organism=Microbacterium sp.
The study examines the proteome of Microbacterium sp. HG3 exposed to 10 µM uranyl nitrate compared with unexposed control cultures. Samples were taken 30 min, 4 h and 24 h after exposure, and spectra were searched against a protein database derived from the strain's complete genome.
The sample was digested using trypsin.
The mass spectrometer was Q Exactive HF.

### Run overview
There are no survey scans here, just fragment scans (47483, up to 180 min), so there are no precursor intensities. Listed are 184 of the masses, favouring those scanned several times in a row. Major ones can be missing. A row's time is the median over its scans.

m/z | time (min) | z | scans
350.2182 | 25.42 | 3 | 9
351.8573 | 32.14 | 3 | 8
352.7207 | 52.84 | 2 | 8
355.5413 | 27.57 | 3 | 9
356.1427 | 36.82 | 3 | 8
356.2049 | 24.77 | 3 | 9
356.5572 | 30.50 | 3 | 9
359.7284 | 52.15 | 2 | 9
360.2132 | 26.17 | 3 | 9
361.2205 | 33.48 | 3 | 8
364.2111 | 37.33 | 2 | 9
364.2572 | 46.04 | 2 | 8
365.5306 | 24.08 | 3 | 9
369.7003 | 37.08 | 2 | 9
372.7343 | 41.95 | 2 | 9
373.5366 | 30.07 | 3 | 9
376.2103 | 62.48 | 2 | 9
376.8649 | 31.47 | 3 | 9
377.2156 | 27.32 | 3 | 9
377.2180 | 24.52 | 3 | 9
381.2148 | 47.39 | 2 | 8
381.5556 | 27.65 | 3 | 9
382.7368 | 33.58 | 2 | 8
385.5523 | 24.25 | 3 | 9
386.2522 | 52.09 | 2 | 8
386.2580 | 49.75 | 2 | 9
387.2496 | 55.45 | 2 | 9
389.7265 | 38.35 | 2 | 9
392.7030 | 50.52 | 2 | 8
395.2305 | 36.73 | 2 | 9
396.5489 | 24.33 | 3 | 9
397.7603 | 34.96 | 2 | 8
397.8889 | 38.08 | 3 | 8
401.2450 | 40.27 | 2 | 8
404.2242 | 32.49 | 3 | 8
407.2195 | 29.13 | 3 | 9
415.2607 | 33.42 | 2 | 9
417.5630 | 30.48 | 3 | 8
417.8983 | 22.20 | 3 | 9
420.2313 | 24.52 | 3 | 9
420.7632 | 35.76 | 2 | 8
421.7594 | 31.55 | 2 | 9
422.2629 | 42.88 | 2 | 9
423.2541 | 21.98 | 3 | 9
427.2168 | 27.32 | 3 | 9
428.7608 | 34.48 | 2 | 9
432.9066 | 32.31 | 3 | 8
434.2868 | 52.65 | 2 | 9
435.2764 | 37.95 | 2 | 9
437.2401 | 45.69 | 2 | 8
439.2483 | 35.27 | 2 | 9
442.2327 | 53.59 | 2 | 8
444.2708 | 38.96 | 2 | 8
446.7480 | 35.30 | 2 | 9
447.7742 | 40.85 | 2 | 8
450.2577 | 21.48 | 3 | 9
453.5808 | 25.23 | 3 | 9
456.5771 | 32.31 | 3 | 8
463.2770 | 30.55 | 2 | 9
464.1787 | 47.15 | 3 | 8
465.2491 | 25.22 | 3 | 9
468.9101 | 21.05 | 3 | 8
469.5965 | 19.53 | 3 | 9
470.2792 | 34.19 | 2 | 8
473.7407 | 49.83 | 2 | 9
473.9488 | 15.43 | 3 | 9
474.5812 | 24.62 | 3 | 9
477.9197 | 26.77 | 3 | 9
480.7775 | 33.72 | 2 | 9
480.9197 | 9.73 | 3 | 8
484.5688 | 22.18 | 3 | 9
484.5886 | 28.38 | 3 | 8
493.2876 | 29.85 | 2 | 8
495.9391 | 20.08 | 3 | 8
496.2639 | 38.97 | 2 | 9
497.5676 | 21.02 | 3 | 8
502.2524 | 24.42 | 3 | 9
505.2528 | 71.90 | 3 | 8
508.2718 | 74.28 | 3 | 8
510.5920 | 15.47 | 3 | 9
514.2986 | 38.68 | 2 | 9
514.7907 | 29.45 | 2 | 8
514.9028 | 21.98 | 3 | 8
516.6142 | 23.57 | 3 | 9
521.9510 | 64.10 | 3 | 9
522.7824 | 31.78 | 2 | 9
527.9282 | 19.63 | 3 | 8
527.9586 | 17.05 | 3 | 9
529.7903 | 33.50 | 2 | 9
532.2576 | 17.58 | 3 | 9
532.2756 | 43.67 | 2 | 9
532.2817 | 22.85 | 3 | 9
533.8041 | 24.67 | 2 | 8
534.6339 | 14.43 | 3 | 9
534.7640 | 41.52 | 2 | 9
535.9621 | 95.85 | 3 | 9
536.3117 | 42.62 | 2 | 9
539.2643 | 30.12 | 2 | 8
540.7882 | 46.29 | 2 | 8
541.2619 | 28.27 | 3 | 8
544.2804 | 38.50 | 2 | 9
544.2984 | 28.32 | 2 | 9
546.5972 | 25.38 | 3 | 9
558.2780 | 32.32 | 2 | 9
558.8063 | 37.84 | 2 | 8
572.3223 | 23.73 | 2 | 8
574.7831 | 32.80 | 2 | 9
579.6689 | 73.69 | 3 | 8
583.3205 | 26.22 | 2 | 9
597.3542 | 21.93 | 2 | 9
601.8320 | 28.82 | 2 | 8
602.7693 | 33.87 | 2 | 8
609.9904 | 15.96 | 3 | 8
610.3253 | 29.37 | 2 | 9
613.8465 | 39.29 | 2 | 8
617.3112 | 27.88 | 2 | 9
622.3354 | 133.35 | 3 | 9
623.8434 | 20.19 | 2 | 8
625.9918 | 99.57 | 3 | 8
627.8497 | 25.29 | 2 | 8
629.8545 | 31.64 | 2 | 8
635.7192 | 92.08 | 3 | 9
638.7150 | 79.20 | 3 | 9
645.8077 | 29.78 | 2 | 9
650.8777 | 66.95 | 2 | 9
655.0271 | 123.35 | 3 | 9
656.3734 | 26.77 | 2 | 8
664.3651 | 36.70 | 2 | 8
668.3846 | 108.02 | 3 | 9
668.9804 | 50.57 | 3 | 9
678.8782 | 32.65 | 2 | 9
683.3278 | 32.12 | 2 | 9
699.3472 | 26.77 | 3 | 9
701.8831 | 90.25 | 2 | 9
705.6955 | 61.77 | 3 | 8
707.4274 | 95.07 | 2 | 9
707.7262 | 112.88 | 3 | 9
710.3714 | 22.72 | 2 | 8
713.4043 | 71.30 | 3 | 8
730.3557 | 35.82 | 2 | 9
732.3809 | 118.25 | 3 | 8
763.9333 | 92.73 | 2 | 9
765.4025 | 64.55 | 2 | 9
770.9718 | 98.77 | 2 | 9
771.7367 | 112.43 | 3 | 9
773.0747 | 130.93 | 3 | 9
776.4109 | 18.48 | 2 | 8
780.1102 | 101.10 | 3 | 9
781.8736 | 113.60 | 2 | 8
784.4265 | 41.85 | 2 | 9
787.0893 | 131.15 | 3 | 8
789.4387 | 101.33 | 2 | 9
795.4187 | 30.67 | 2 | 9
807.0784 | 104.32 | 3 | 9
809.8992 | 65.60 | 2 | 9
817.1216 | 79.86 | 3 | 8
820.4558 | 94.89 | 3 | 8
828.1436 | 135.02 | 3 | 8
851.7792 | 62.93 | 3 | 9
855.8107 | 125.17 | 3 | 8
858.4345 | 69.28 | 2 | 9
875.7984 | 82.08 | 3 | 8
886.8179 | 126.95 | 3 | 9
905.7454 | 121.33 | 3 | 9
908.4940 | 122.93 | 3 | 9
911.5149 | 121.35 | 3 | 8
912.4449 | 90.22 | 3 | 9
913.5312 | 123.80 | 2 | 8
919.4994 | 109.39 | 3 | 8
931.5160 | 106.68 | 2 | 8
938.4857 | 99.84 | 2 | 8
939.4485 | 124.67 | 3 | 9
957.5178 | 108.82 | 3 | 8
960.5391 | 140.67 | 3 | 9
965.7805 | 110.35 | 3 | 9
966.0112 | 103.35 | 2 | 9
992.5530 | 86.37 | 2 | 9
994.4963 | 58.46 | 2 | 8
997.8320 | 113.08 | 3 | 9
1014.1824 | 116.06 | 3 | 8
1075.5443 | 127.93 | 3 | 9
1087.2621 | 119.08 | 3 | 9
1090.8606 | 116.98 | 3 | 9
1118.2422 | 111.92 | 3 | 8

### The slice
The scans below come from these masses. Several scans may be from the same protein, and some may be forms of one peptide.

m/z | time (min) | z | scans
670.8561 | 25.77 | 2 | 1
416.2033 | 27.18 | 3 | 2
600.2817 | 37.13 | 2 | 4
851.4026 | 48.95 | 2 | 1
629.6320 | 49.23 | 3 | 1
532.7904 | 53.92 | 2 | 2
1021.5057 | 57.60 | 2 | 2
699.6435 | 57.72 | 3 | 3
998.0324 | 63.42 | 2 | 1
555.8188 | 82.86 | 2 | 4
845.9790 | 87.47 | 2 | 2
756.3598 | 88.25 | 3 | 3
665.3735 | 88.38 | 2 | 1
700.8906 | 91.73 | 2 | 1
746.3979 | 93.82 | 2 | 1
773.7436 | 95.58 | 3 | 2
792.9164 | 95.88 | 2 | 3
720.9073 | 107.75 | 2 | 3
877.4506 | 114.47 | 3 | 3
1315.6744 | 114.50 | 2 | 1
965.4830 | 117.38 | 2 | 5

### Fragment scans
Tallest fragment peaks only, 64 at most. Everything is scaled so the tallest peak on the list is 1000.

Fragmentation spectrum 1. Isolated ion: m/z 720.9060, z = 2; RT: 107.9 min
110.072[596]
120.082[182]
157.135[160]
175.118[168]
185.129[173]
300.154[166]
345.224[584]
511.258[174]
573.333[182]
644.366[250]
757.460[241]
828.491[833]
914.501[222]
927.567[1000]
Assigned peaks:
157.135	a(2)
175.118	y(1)
185.129	b(2)
300.154	b(3)
345.224	y(3)
573.333	y(5)
644.366	y(6)
757.460	y(7)
828.491	y(8)
927.567	y(9)
Sequences that fit: {"LADDVVAIALDGLR": "70%", "LADDVVALALDGLR": "30%"}
Leucine and isoleucine cannot be told apart here.
Source protein: TetR/AcrR family transcriptional regulator (PWF71_05095, A0AAJ6APZ6, Microbacterium maritypicum)

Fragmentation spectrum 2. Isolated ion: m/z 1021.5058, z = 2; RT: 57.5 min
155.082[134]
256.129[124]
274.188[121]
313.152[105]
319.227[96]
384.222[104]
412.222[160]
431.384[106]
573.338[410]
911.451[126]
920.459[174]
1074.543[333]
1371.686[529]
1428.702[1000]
Assigned peaks:
155.082	int(PG)
256.129	int(TPG)
274.188	y(2)
313.152	int(PGTG)
412.222	int(PGTGV)
573.338	y(5)
911.451	y(19)-H2O²⁺
920.459	y(19)²⁺
1074.543	y(10)
1371.686	y(13)
1428.702	y(14)
Sequences that fit: {"TTPGTGVGPEAGETVDGLEVR": "90%"}

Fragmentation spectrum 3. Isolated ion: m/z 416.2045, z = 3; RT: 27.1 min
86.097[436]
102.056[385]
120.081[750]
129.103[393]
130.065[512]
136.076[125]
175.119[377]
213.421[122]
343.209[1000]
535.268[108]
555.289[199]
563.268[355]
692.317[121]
Assigned peaks:
102.056	immonium E
136.076	immonium Y
175.119	y(1)
343.209	y(3)
555.289	y(5)
563.268	b(4)
692.317	b(5)
Sequences that fit: {"RYGWEPDPAR": "90%"}
Source protein: Aminotransferase class I/II-fold pyridoxal phosphate-dependent enzyme (NMQ05_08085, A0ACD4BAS5, Microbacterium maritypicum)

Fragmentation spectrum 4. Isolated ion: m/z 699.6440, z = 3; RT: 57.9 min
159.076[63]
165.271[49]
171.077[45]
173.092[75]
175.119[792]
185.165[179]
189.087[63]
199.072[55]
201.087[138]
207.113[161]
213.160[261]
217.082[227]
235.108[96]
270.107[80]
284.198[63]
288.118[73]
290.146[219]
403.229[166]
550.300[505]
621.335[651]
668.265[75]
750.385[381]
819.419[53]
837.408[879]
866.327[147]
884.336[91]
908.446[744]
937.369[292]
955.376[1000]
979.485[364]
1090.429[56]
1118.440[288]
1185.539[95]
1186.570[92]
Assigned peaks:
159.076	int(SA)
173.092	int(EA-CO)
175.119	y(1)
189.087	a(2)
199.072	b(2)-H2O
201.087	int(EA)
207.113	int(AY-CO)
217.082	b(2)
235.108	int(AY)
270.107	b(3)-H2O
288.118	b(3)
290.146	y(2)
403.229	y(3)
550.300	y(4)
621.335	y(5)
668.265	b(7)
750.385	y(6)
837.408	y(7)
866.327	b(9)-H2O
884.336	b(9)
908.446	y(8)
937.369	b(10)-H2O
955.376	b(10)
979.485	y(9)
1118.440	b(11)
Sequences that fit: {"ESAGHGETDAYAASEAFLDR": "99%"}
Source protein: SIS domain-containing protein (MLI01_00550, A0A4Y4B3V6, Microbacterium maritypicum)

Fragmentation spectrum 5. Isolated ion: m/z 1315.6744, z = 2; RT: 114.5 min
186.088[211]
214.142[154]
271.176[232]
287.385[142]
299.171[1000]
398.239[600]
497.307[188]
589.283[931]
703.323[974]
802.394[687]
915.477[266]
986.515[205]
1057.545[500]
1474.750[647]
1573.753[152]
Assigned peaks:
186.088	b(2)
271.176	a(3)
299.171	b(3)
398.239	b(4)
497.307	b(5)
589.283	y(5)
703.323	y(6)
802.394	y(7)
915.477	y(8)
986.515	y(9)
1057.545	y(10)
1474.750	y(14)
Sequences that fit: {"NALVVATEDGSVGNFVAAIVNPTDEK": "90%"}

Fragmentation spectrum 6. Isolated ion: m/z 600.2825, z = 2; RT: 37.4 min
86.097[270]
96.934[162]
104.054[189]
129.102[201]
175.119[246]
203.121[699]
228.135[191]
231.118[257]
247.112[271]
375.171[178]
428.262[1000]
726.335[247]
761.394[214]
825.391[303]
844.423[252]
Assigned peaks:
104.054	immonium M
175.119	y(1)
228.135	b(3)
375.171	b(4)
761.394	y(7)-CH4SO
825.391	y(7)
Sequences that fit: {"GAVM(+15.99)VM(+15.99)ADFAR": "90%"}
Source protein: Hypoxanthine phosphoribosyltransferase (hpt, A0ACD4B724, Microbacterium maritypicum)

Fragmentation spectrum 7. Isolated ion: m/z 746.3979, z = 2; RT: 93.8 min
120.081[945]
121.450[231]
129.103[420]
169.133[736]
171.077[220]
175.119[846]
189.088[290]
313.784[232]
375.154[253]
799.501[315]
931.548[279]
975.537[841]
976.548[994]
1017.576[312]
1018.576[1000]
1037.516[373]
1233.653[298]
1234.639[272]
Assigned peaks:
171.077	b(2)-H2O
175.119	y(1)
189.088	b(2)
375.154	b(4)
799.501	y(7)
1017.576	y(9)
1018.576	y(9) isotope
Sequences that fit: {"STADVSMGIVEILR selected as M+1": "90%"}
Source protein: Aminotransferase class I/II-fold pyridoxal phosphate-dependent enzyme (NMQ05_08085, A0ACD4BAS5, Microbacterium maritypicum)

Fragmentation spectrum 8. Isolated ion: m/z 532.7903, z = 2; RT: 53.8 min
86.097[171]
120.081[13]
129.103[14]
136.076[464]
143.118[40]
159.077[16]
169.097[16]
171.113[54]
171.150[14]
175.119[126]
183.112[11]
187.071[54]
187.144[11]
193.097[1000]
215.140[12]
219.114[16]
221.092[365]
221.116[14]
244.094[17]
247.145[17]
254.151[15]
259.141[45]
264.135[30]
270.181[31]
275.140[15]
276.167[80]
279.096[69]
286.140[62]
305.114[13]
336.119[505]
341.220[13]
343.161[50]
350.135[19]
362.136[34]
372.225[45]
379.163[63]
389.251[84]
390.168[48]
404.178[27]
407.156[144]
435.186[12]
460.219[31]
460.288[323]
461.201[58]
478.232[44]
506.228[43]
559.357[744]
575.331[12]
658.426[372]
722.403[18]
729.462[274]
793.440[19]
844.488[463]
Assigned peaks:
86.097	immonium L/I
136.076	immonium Y
143.118	int(AV-CO)
159.077	int(DA-CO)
171.113	int(AV)
175.119	y(1)
187.071	int(DA)
187.144	int(LT-CO)
193.097	a(2)
215.140	int(LT)
221.092	b(2)
259.141	y(2)-NH3
270.181	int(AVV)
276.167	y(2)
279.096	int(YD)
286.140	int(DAV)
336.119	b(3)
341.220	int(AVVA)
350.135	int(YDA)
372.225	y(3)-NH3
379.163	a(4)
389.251	y(3)
407.156	b(4)
460.288	y(4)
478.232	a(5)
506.228	b(5)
559.357	y(5)
658.426	y(6)
729.462	y(7)
844.488	y(8)
Sequences that fit: {"GYDAVVALTR": "99%"}
Source protein: SIS domain-containing protein (MLI01_00550, A0A4Y4B3V6, Microbacterium maritypicum)

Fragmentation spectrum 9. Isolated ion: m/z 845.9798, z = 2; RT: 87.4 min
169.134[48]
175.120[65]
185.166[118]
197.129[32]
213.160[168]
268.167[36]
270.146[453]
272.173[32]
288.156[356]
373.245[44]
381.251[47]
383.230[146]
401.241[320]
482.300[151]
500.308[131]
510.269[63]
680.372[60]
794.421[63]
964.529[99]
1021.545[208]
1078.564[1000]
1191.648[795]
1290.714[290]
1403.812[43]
Assigned peaks:
175.120	y(1)
185.166	int(VL-CO)
213.160	int(VL)
270.146	b(3)-H2O
288.156	b(3)
373.245	a(4)
383.230	b(4)-H2O
401.241	b(4)
482.300	b(5)-H2O
500.308	b(5)
510.269	y(4)
680.372	y(6)
794.421	y(7)
964.529	y(9)
1021.545	y(10)
1078.564	y(11)
1191.648	y(12)
1290.714	y(13)
1403.812	y(14)
Sequences that fit: {"TSVLVIGGGINGISTFR": "99%"}
Source protein: Glycerol-3-phosphate dehydrogenase (MLI01_07490, A0A4Y4B6K1, Microbacterium maritypicum)

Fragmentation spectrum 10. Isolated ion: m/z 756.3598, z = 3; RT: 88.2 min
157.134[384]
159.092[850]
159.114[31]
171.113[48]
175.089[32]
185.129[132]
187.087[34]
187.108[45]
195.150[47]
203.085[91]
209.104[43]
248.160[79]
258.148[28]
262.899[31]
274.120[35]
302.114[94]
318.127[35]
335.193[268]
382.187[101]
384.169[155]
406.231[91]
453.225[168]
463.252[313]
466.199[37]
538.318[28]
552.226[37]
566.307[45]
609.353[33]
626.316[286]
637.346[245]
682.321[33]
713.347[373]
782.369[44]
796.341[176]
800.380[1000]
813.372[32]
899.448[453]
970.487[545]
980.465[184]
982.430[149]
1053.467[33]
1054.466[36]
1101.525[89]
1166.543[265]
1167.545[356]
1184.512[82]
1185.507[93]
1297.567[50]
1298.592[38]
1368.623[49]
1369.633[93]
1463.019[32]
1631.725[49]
Assigned peaks:
157.134	a(2)
159.092	y(3)-H2O²⁺
159.114	int(VS-CO)
171.113	int(AV)
175.089	int(MA-CO)
185.129	b(2)
187.108	int(VS)
203.085	int(MA)
209.104	int(HA)
248.160	y(2)
274.120	int(DW-CO)
302.114	int(DW)
318.127	int(WM)
335.193	y(3)
382.187	int(PFH)
406.231	y(4)
453.225	int(PFHA)
463.252	y(5)
566.307	b(5)
609.353	a(6)
626.316	y(6)
637.346	b(6)
713.347	y(7)
782.369	y(8)-H2O
800.380	y(8)
899.448	y(9)
970.487	y(10)
980.465	b(9)
1101.525	y(11)
1166.543	b(10)
1167.545	b(10) isotope
1368.623	b(12)
Sequences that fit: {"ALPFHAPMDWMAVSSYGASTK": "99%"}
Source protein: Hypoxanthine phosphoribosyltransferase (hpt, A0ACD4B724, Microbacterium maritypicum)

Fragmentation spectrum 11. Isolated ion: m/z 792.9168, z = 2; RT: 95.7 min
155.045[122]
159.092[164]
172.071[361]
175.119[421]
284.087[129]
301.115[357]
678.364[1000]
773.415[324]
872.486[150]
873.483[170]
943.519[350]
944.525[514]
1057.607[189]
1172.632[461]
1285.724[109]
Assigned peaks:
155.045	b(2)-NH3
172.071	b(2)
175.119	y(1)
284.087	b(3)-NH3
301.115	b(3)
773.415	y(6)
872.486	y(7)
943.519	y(8)
Sequences that fit: {"GNELDLAVEQLVER": "90%"}

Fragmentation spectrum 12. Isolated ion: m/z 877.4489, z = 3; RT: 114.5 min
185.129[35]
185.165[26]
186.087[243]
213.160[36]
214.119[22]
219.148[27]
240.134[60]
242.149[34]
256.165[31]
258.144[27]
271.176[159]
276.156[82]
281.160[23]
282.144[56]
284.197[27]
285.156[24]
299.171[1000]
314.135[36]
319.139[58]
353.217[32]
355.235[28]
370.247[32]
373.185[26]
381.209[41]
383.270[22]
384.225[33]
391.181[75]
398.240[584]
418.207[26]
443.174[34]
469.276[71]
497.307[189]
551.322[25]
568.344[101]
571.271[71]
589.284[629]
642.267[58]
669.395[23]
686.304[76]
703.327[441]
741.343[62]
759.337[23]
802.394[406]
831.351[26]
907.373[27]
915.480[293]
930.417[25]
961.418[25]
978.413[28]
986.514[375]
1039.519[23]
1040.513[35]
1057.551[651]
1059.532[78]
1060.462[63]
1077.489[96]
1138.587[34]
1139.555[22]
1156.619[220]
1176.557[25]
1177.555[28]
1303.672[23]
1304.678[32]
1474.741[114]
The same neutral mass as scan 5, at another charge and at about the same time. Shared peaks include that scan's b(4), b(5), y(5), y(6), y(7), y(8), y(9) and y(10).
Assigned peaks:
185.129	int(AL)
185.165	int(LV-CO)
186.087	b(2)
213.160	int(LV)
214.119	int(VN)
242.149	int(VAA)
256.165	int(AAI)
258.144	y(2)-H2O
271.176	a(3)
276.156	y(2)
281.160	b(3)-H2O
282.144	b(3)-NH3
284.197	int(ALV)
299.171	b(3)
314.135	int(PTD)
319.139	int(GNF)
355.235	int(VAAI)
370.247	a(4)
381.209	b(4)-NH3
391.181	y(3)
398.240	b(4)
418.207	int(VGNF)
443.174	int(PTDE)
497.307	b(5)
551.322	b(6)-NH3
568.344	b(6)
571.271	y(5)-H2O
589.284	y(5)
669.395	b(7)
686.304	y(6)-NH3
703.327	y(6)
802.394	y(7)
915.480	y(8)
986.514	y(9)
1057.551	y(10)
1139.555	b(12)-NH3
1156.619	y(11)
Sequences that fit: {"NALVVATEDGSVGNFVAAIVNPTDEK": "99%"}

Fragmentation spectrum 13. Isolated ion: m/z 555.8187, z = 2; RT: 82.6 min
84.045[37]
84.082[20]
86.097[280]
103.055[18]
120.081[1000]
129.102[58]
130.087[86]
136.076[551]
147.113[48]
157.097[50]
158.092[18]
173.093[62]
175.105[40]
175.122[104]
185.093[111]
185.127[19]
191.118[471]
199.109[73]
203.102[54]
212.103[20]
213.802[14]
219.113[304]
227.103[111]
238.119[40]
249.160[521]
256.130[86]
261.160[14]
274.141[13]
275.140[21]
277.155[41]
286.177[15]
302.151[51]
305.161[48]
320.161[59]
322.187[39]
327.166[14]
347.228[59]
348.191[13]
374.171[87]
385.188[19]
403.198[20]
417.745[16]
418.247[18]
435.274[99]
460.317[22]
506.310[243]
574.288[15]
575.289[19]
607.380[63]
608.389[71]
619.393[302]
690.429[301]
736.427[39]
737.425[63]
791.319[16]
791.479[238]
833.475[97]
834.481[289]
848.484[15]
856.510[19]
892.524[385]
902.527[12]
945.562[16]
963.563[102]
Assigned peaks:
86.097	immonium L/I
120.081	immonium F
158.092	y(1)-NH3
173.093	int(AT)
175.122	y(1)
185.093	int(TT-H2O)
185.127	int(AL)
191.118	a(2)
203.102	int(TT)
219.113	b(2)
256.130	int(ATT-H2O)
261.160	int(LF)
274.141	int(ATT)
286.177	int(TAL)
302.151	b(3)-H2O
305.161	y(2)-NH3
320.161	b(3)
322.187	y(2)
403.198	b(4)-H2O
418.247	y(3)-NH3
435.274	y(3)
506.310	y(4)
619.393	y(5)
690.429	y(6)
791.479	y(7)
892.524	y(8)
963.563	y(9)
Sequences that fit: {"FATTALALFR": "99%"}
Source protein: SIS domain-containing protein (MLI01_00550, A0A4Y4B3V6, Microbacterium maritypicum)
Further peaks fit a co-eluting peptide: YIPEFLSLK [z=2] - y(1) 147.113, b(2) 277.155, y(3) 347.228, y(5) 607.380, y(6) 736.427, y(7) 833.475

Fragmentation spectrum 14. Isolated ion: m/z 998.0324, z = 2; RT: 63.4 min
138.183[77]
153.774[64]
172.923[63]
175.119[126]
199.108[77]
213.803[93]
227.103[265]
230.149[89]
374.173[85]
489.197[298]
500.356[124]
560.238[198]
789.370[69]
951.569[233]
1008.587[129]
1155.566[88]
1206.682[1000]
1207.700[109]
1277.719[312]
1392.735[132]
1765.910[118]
Assigned peaks:
175.119	y(1)
199.108	int(PT)
227.103	int(PE)
230.149	b(2)
374.173	int(PEF)
489.197	int(PEFD)
500.356	y(4)
560.238	int(PEFDA)
789.370	b(7)
951.569	y(9)
1008.587	y(10)
1206.682	y(12)
1277.719	y(13)
1392.735	y(14)
1765.910	y(17)
Sequences that fit: {"TKPEFDAPTGPAPADLVIR": "90%"}

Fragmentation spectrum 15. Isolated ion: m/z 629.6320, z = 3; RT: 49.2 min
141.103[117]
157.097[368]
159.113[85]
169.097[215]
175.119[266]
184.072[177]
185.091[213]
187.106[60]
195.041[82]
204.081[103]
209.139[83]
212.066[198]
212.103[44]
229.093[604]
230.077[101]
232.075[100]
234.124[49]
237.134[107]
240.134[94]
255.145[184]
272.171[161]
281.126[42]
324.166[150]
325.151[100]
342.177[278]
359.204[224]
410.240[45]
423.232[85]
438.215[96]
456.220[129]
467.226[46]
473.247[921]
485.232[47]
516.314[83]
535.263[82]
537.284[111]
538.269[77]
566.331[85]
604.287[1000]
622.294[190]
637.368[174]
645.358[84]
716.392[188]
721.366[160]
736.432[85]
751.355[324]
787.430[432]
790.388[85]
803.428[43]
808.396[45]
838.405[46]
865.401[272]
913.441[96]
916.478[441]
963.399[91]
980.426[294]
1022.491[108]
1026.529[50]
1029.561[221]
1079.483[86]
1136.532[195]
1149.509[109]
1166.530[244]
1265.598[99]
Assigned peaks:
157.097	a(2)
159.113	int(SV-CO)
169.097	int(SV-H2O)
175.119	y(1)
185.091	b(2)
187.106	int(SV)
209.139	int(VH-CO)
212.103	int(PN)
230.077	int(DN)
237.134	int(VH)
255.145	y(2)-NH3
272.171	y(2)
281.126	b(3)-H2O
324.166	int(SVH)
342.177	y(3)-NH3
359.204	y(3)
456.220	y(4)-NH3
467.226	b(5)-H2O
473.247	y(4)
485.232	b(5)
535.263	int(PNSVH)
604.287	y(5)
622.294	b(6)
721.366	b(7)
751.355	y(6)
790.388	b(8)-H2O
808.396	b(8)
865.401	y(7)
963.399	y(8)-NH3
980.426	y(8)
1022.491	b(10)
1079.483	y(9)
1136.532	b(11)
1149.509	y(10)-NH3
1166.530	y(10)
1265.598	y(11)
Sequences that fit: {"SPNSVHVSVDNFMNSPR": "99%"}
Further peaks fit a co-eluting peptide: NNLEAAEEIVR [z=2] - b(2) 229.093, y(4) 516.314, y(5) 645.358, y(6) 716.392, y(7) 787.430, y(8) 916.478, y(9) 1029.561

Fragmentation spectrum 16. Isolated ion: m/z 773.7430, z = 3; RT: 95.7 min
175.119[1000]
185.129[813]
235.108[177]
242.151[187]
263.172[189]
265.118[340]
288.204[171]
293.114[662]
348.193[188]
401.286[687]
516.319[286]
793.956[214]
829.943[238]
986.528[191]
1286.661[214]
Assigned peaks:
175.119	y(1)
185.129	b(2)
235.108	int(AY)
242.151	int(AAV)
265.118	int(YE-CO)
288.204	y(2)
293.114	int(YE)
348.193	b(3)
401.286	y(3)
516.319	y(4)
986.528	y(19)²⁺
1286.661	y(12)-NH3
Sequences that fit: {"LAYENAAAVIAVSAGMRDDILR": "90%"}

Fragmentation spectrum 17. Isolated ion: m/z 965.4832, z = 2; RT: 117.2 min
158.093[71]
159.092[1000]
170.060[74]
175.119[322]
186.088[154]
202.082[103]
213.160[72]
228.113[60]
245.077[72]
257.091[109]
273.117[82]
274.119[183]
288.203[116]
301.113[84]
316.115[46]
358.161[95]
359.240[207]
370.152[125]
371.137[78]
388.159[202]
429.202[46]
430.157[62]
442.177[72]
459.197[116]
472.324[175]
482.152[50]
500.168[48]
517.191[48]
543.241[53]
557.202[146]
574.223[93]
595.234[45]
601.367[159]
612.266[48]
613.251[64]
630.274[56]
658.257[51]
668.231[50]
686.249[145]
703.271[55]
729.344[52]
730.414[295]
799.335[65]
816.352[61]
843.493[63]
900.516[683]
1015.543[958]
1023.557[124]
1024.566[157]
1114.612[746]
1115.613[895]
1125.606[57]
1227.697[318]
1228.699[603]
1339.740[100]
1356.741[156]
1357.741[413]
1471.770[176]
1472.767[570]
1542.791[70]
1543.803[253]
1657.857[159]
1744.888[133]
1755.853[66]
Assigned peaks:
158.093	y(1)-NH3
159.092	immonium W
175.119	y(1)
186.088	int(NA)
202.082	int(SN)
213.160	int(LV)
245.077	int(DE)
274.119	b(2)
288.203	y(2)
301.113	int(NAD)
316.115	int(ADE)
358.161	int(DEL)
359.240	y(3)
370.152	b(3)-H2O
371.137	b(3)-NH3
388.159	b(3)
429.202	int(ADEL)
430.157	int(NADE)
442.177	b(4)-NH3
459.197	b(4)
472.324	y(4)
557.202	b(5)-NH3
574.223	b(5)
601.367	y(5)
686.249	b(6)-NH3
703.271	b(6)
730.414	y(6)
799.335	b(7)-NH3
816.352	b(7)
843.493	y(7)
900.516	y(8)
1015.543	y(9)
1114.612	y(10)
1115.613	y(10) isotope
1227.697	y(11)
1356.741	y(12)
1471.770	y(13)
1542.791	y(14)
1755.853	b(16)
Sequences that fit: {"WSNADELVDGIEELAIR": "99%"}

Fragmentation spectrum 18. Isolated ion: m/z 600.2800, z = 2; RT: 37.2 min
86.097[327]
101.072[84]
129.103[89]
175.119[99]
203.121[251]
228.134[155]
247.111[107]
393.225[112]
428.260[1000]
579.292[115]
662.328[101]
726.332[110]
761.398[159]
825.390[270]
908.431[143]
Same precursor as scan 6 and at about the same time. Shared peaks include scan 6's b(3), y(1) and y(7).
Assigned peaks:
101.072	a(2)
175.119	y(1)
228.134	b(3)
393.225	y(3)
579.292	y(5)
662.328	y(6)-CH4SO
726.332	y(6)
761.398	y(7)-CH4SO
825.390	y(7)
908.431	y(8)-CH4SO
Sequences that fit: {"GAVM(+15.99)VM(+15.99)ADFAR": "99%"}
Source protein: Hypoxanthine phosphoribosyltransferase (hpt, A0ACD4B724, Microbacterium maritypicum)

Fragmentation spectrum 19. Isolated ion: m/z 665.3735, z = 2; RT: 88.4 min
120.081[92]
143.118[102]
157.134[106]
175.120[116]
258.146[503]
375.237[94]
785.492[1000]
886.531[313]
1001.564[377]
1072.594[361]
Assigned peaks:
175.120	y(1)
258.146	b(3)
375.237	y(3)
785.492	y(7)
886.531	y(8)
1001.564	y(9)
1072.594	y(10)
Sequences that fit: {"SGLADTPLSILSR": "99%"}

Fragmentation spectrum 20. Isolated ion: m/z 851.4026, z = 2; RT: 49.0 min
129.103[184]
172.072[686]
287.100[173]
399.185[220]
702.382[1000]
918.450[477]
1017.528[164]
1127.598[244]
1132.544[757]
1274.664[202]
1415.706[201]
Assigned peaks:
172.072	b(2)
287.100	b(3)
702.382	y(6)
918.450	y(8)
1017.528	y(9)
1132.544	y(10)
1415.706	y(13)
Sequences that fit: {"NGDPSVDVTDPTSIER": "90%"}

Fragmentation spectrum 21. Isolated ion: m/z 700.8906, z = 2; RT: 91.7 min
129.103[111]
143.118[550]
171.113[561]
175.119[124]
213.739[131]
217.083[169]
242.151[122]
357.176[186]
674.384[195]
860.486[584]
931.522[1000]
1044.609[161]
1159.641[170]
Assigned peaks:
143.118	a(2)
171.113	b(2)
175.119	y(1)
242.151	b(3)
357.176	b(4)
674.384	y(6)
860.486	y(8)
931.522	y(9)
1044.609	y(10)
1159.641	y(11)
Sequences that fit: {"GLADIASVDLTGLR": "99%"}

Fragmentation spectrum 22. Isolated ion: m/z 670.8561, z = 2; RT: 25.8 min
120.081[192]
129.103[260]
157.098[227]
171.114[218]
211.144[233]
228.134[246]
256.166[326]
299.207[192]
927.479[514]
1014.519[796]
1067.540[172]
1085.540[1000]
Assigned peaks:
129.103	a(2)
157.098	b(2)
171.114	int(VA)
228.134	int(GVA)
256.166	b(3)
299.207	y(3)-H2O
927.479	y(9)
1014.519	y(10)
1067.540	y(11)-H2O
1085.540	y(11)
Sequences that fit: {"VGVASGTTSYTVAK": "90%"}
Source protein: ABC transporter substrate-binding protein (PWF71_17150, A0AAJ6AN79, Microbacterium maritypicum)

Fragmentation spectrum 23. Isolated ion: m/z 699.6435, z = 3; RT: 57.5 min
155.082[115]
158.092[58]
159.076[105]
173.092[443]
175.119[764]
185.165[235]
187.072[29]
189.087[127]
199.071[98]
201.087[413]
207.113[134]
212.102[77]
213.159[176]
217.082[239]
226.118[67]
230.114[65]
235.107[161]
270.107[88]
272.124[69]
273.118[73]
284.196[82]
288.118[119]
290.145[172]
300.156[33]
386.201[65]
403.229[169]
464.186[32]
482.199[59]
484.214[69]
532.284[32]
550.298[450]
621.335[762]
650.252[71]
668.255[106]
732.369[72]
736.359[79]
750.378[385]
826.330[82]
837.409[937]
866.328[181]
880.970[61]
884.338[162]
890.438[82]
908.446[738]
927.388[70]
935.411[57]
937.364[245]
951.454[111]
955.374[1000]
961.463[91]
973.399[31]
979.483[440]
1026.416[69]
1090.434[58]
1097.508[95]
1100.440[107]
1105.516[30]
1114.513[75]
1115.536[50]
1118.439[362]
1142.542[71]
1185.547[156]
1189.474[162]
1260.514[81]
The same precursor as scan 4 and at about the same time. Recurring here: that scan's y(2), y(3), y(4), y(5), y(6), y(7), y(8) and y(9).
Assigned peaks:
158.092	y(1)-NH3
159.076	int(SA)
173.092	int(EA-CO)
175.119	y(1)
187.072	int(GE)
189.087	a(2)
199.071	b(2)-H2O
201.087	int(EA)
207.113	int(AY-CO)
212.102	int(AAS-H2O)
217.082	b(2)
230.114	int(AAS)
235.107	int(AY)
270.107	b(3)-H2O
273.118	y(2)-NH3
288.118	b(3)
290.145	y(2)
386.201	y(3)-NH3
403.229	y(3)
464.186	b(5)-H2O
482.199	b(5)
532.284	y(4)-H2O
550.298	y(4)
621.335	y(5)
650.252	b(7)-H2O
732.369	y(6)-H2O
750.378	y(6)
837.409	y(7)
866.328	b(9)-H2O
884.338	b(9)
890.438	y(8)-H2O
908.446	y(8)
937.364	b(10)-H2O
955.374	b(10)
979.483	y(9)
1118.439	b(11)
1142.542	y(10)
1189.474	b(12)
1260.514	b(13)
Sequences that fit: {"ESAGHGETDAYAASEAFLDR": "99%"}
Source protein: SIS domain-containing protein (MLI01_00550, A0A4Y4B3V6, Microbacterium maritypicum)

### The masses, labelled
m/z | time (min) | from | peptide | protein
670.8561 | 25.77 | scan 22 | VGVASGTTSYTVAK | ABC transporter substrate-binding protein (A0AAJ6AN79)
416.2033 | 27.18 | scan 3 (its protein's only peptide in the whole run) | RYGWEPDPAR | Aminotransferase class I/II-fold pyridoxal phosphate-dependent enzyme (A0ACD4BAS5) (rests on one peptide)
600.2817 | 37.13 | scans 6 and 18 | GAVM(+15.99)VM(+15.99)ADFAR | hpt
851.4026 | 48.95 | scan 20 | NGDPSVDVTDPTSIER | -
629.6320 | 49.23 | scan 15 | SPNSVHVSVDNFMNSPR | -
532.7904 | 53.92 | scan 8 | GYDAVVALTR | SIS domain-containing protein (A0A4Y4B3V6)
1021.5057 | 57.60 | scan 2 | TTPGTGVGPEAGETVDGLEVR | -
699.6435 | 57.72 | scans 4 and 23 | ESAGHGETDAYAASEAFLDR | SIS domain-containing protein (A0A4Y4B3V6)
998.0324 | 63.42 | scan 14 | TKPEFDAPTGPAPADLVIR | -
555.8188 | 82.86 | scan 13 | FATTALALFR | SIS domain-containing protein (A0A4Y4B3V6)
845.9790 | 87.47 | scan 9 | TSVLVIGGGINGISTFR | Glycerol-3-phosphate dehydrogenase (A0A4Y4B6K1)
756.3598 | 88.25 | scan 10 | ALPFHAPMDWMAVSSYGASTK | hpt
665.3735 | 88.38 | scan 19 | SGLADTPLSILSR | -
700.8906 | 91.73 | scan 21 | GLADIASVDLTGLR | -
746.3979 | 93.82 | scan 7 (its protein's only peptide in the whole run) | STADVSMGIVEILR selected as M+1 | Aminotransferase class I/II-fold pyridoxal phosphate-dependent enzyme (A0ACD4BAS5) (rests on one peptide)
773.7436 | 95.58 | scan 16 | LAYENAAAVIAVSAGMRDDILR | -
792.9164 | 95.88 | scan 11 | GNELDLAVEQLVER | -
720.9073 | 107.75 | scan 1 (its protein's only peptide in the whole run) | LADDVVAIALDGLR (I or L uncertain) | TetR/AcrR family transcriptional regulator (A0AAJ6APZ6) (rests on one peptide)
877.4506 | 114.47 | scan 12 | NALVVATEDGSVGNFVAAIVNPTDEK | -
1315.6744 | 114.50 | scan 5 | NALVVATEDGSVGNFVAAIVNPTDEK | -
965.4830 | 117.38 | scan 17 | WSNADELVDGIEELAIR | -

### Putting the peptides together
- Scans 3 and 7: 2 peptides of Aminotransferase class I/II-fold pyridoxal phosphate-dependent enzyme (NMQ05_08085, A0ACD4BAS5, Microbacterium maritypicum). These scans cover residues 76-85 and 88-101 of its 384 residues.
- Scans 4, 8, 13 and 23: 3 peptides of SIS domain-containing protein (MLI01_00550, A0A4Y4B3V6, Microbacterium maritypicum). These scans cover residues 61-90 and 144-153 of its 298 residues.
- Scans 6, 10 and 18: 2 peptides of Hypoxanthine phosphoribosyltransferase (hpt, A0ACD4B724, Microbacterium maritypicum). These scans cover residues 48-79 of its 183 residues.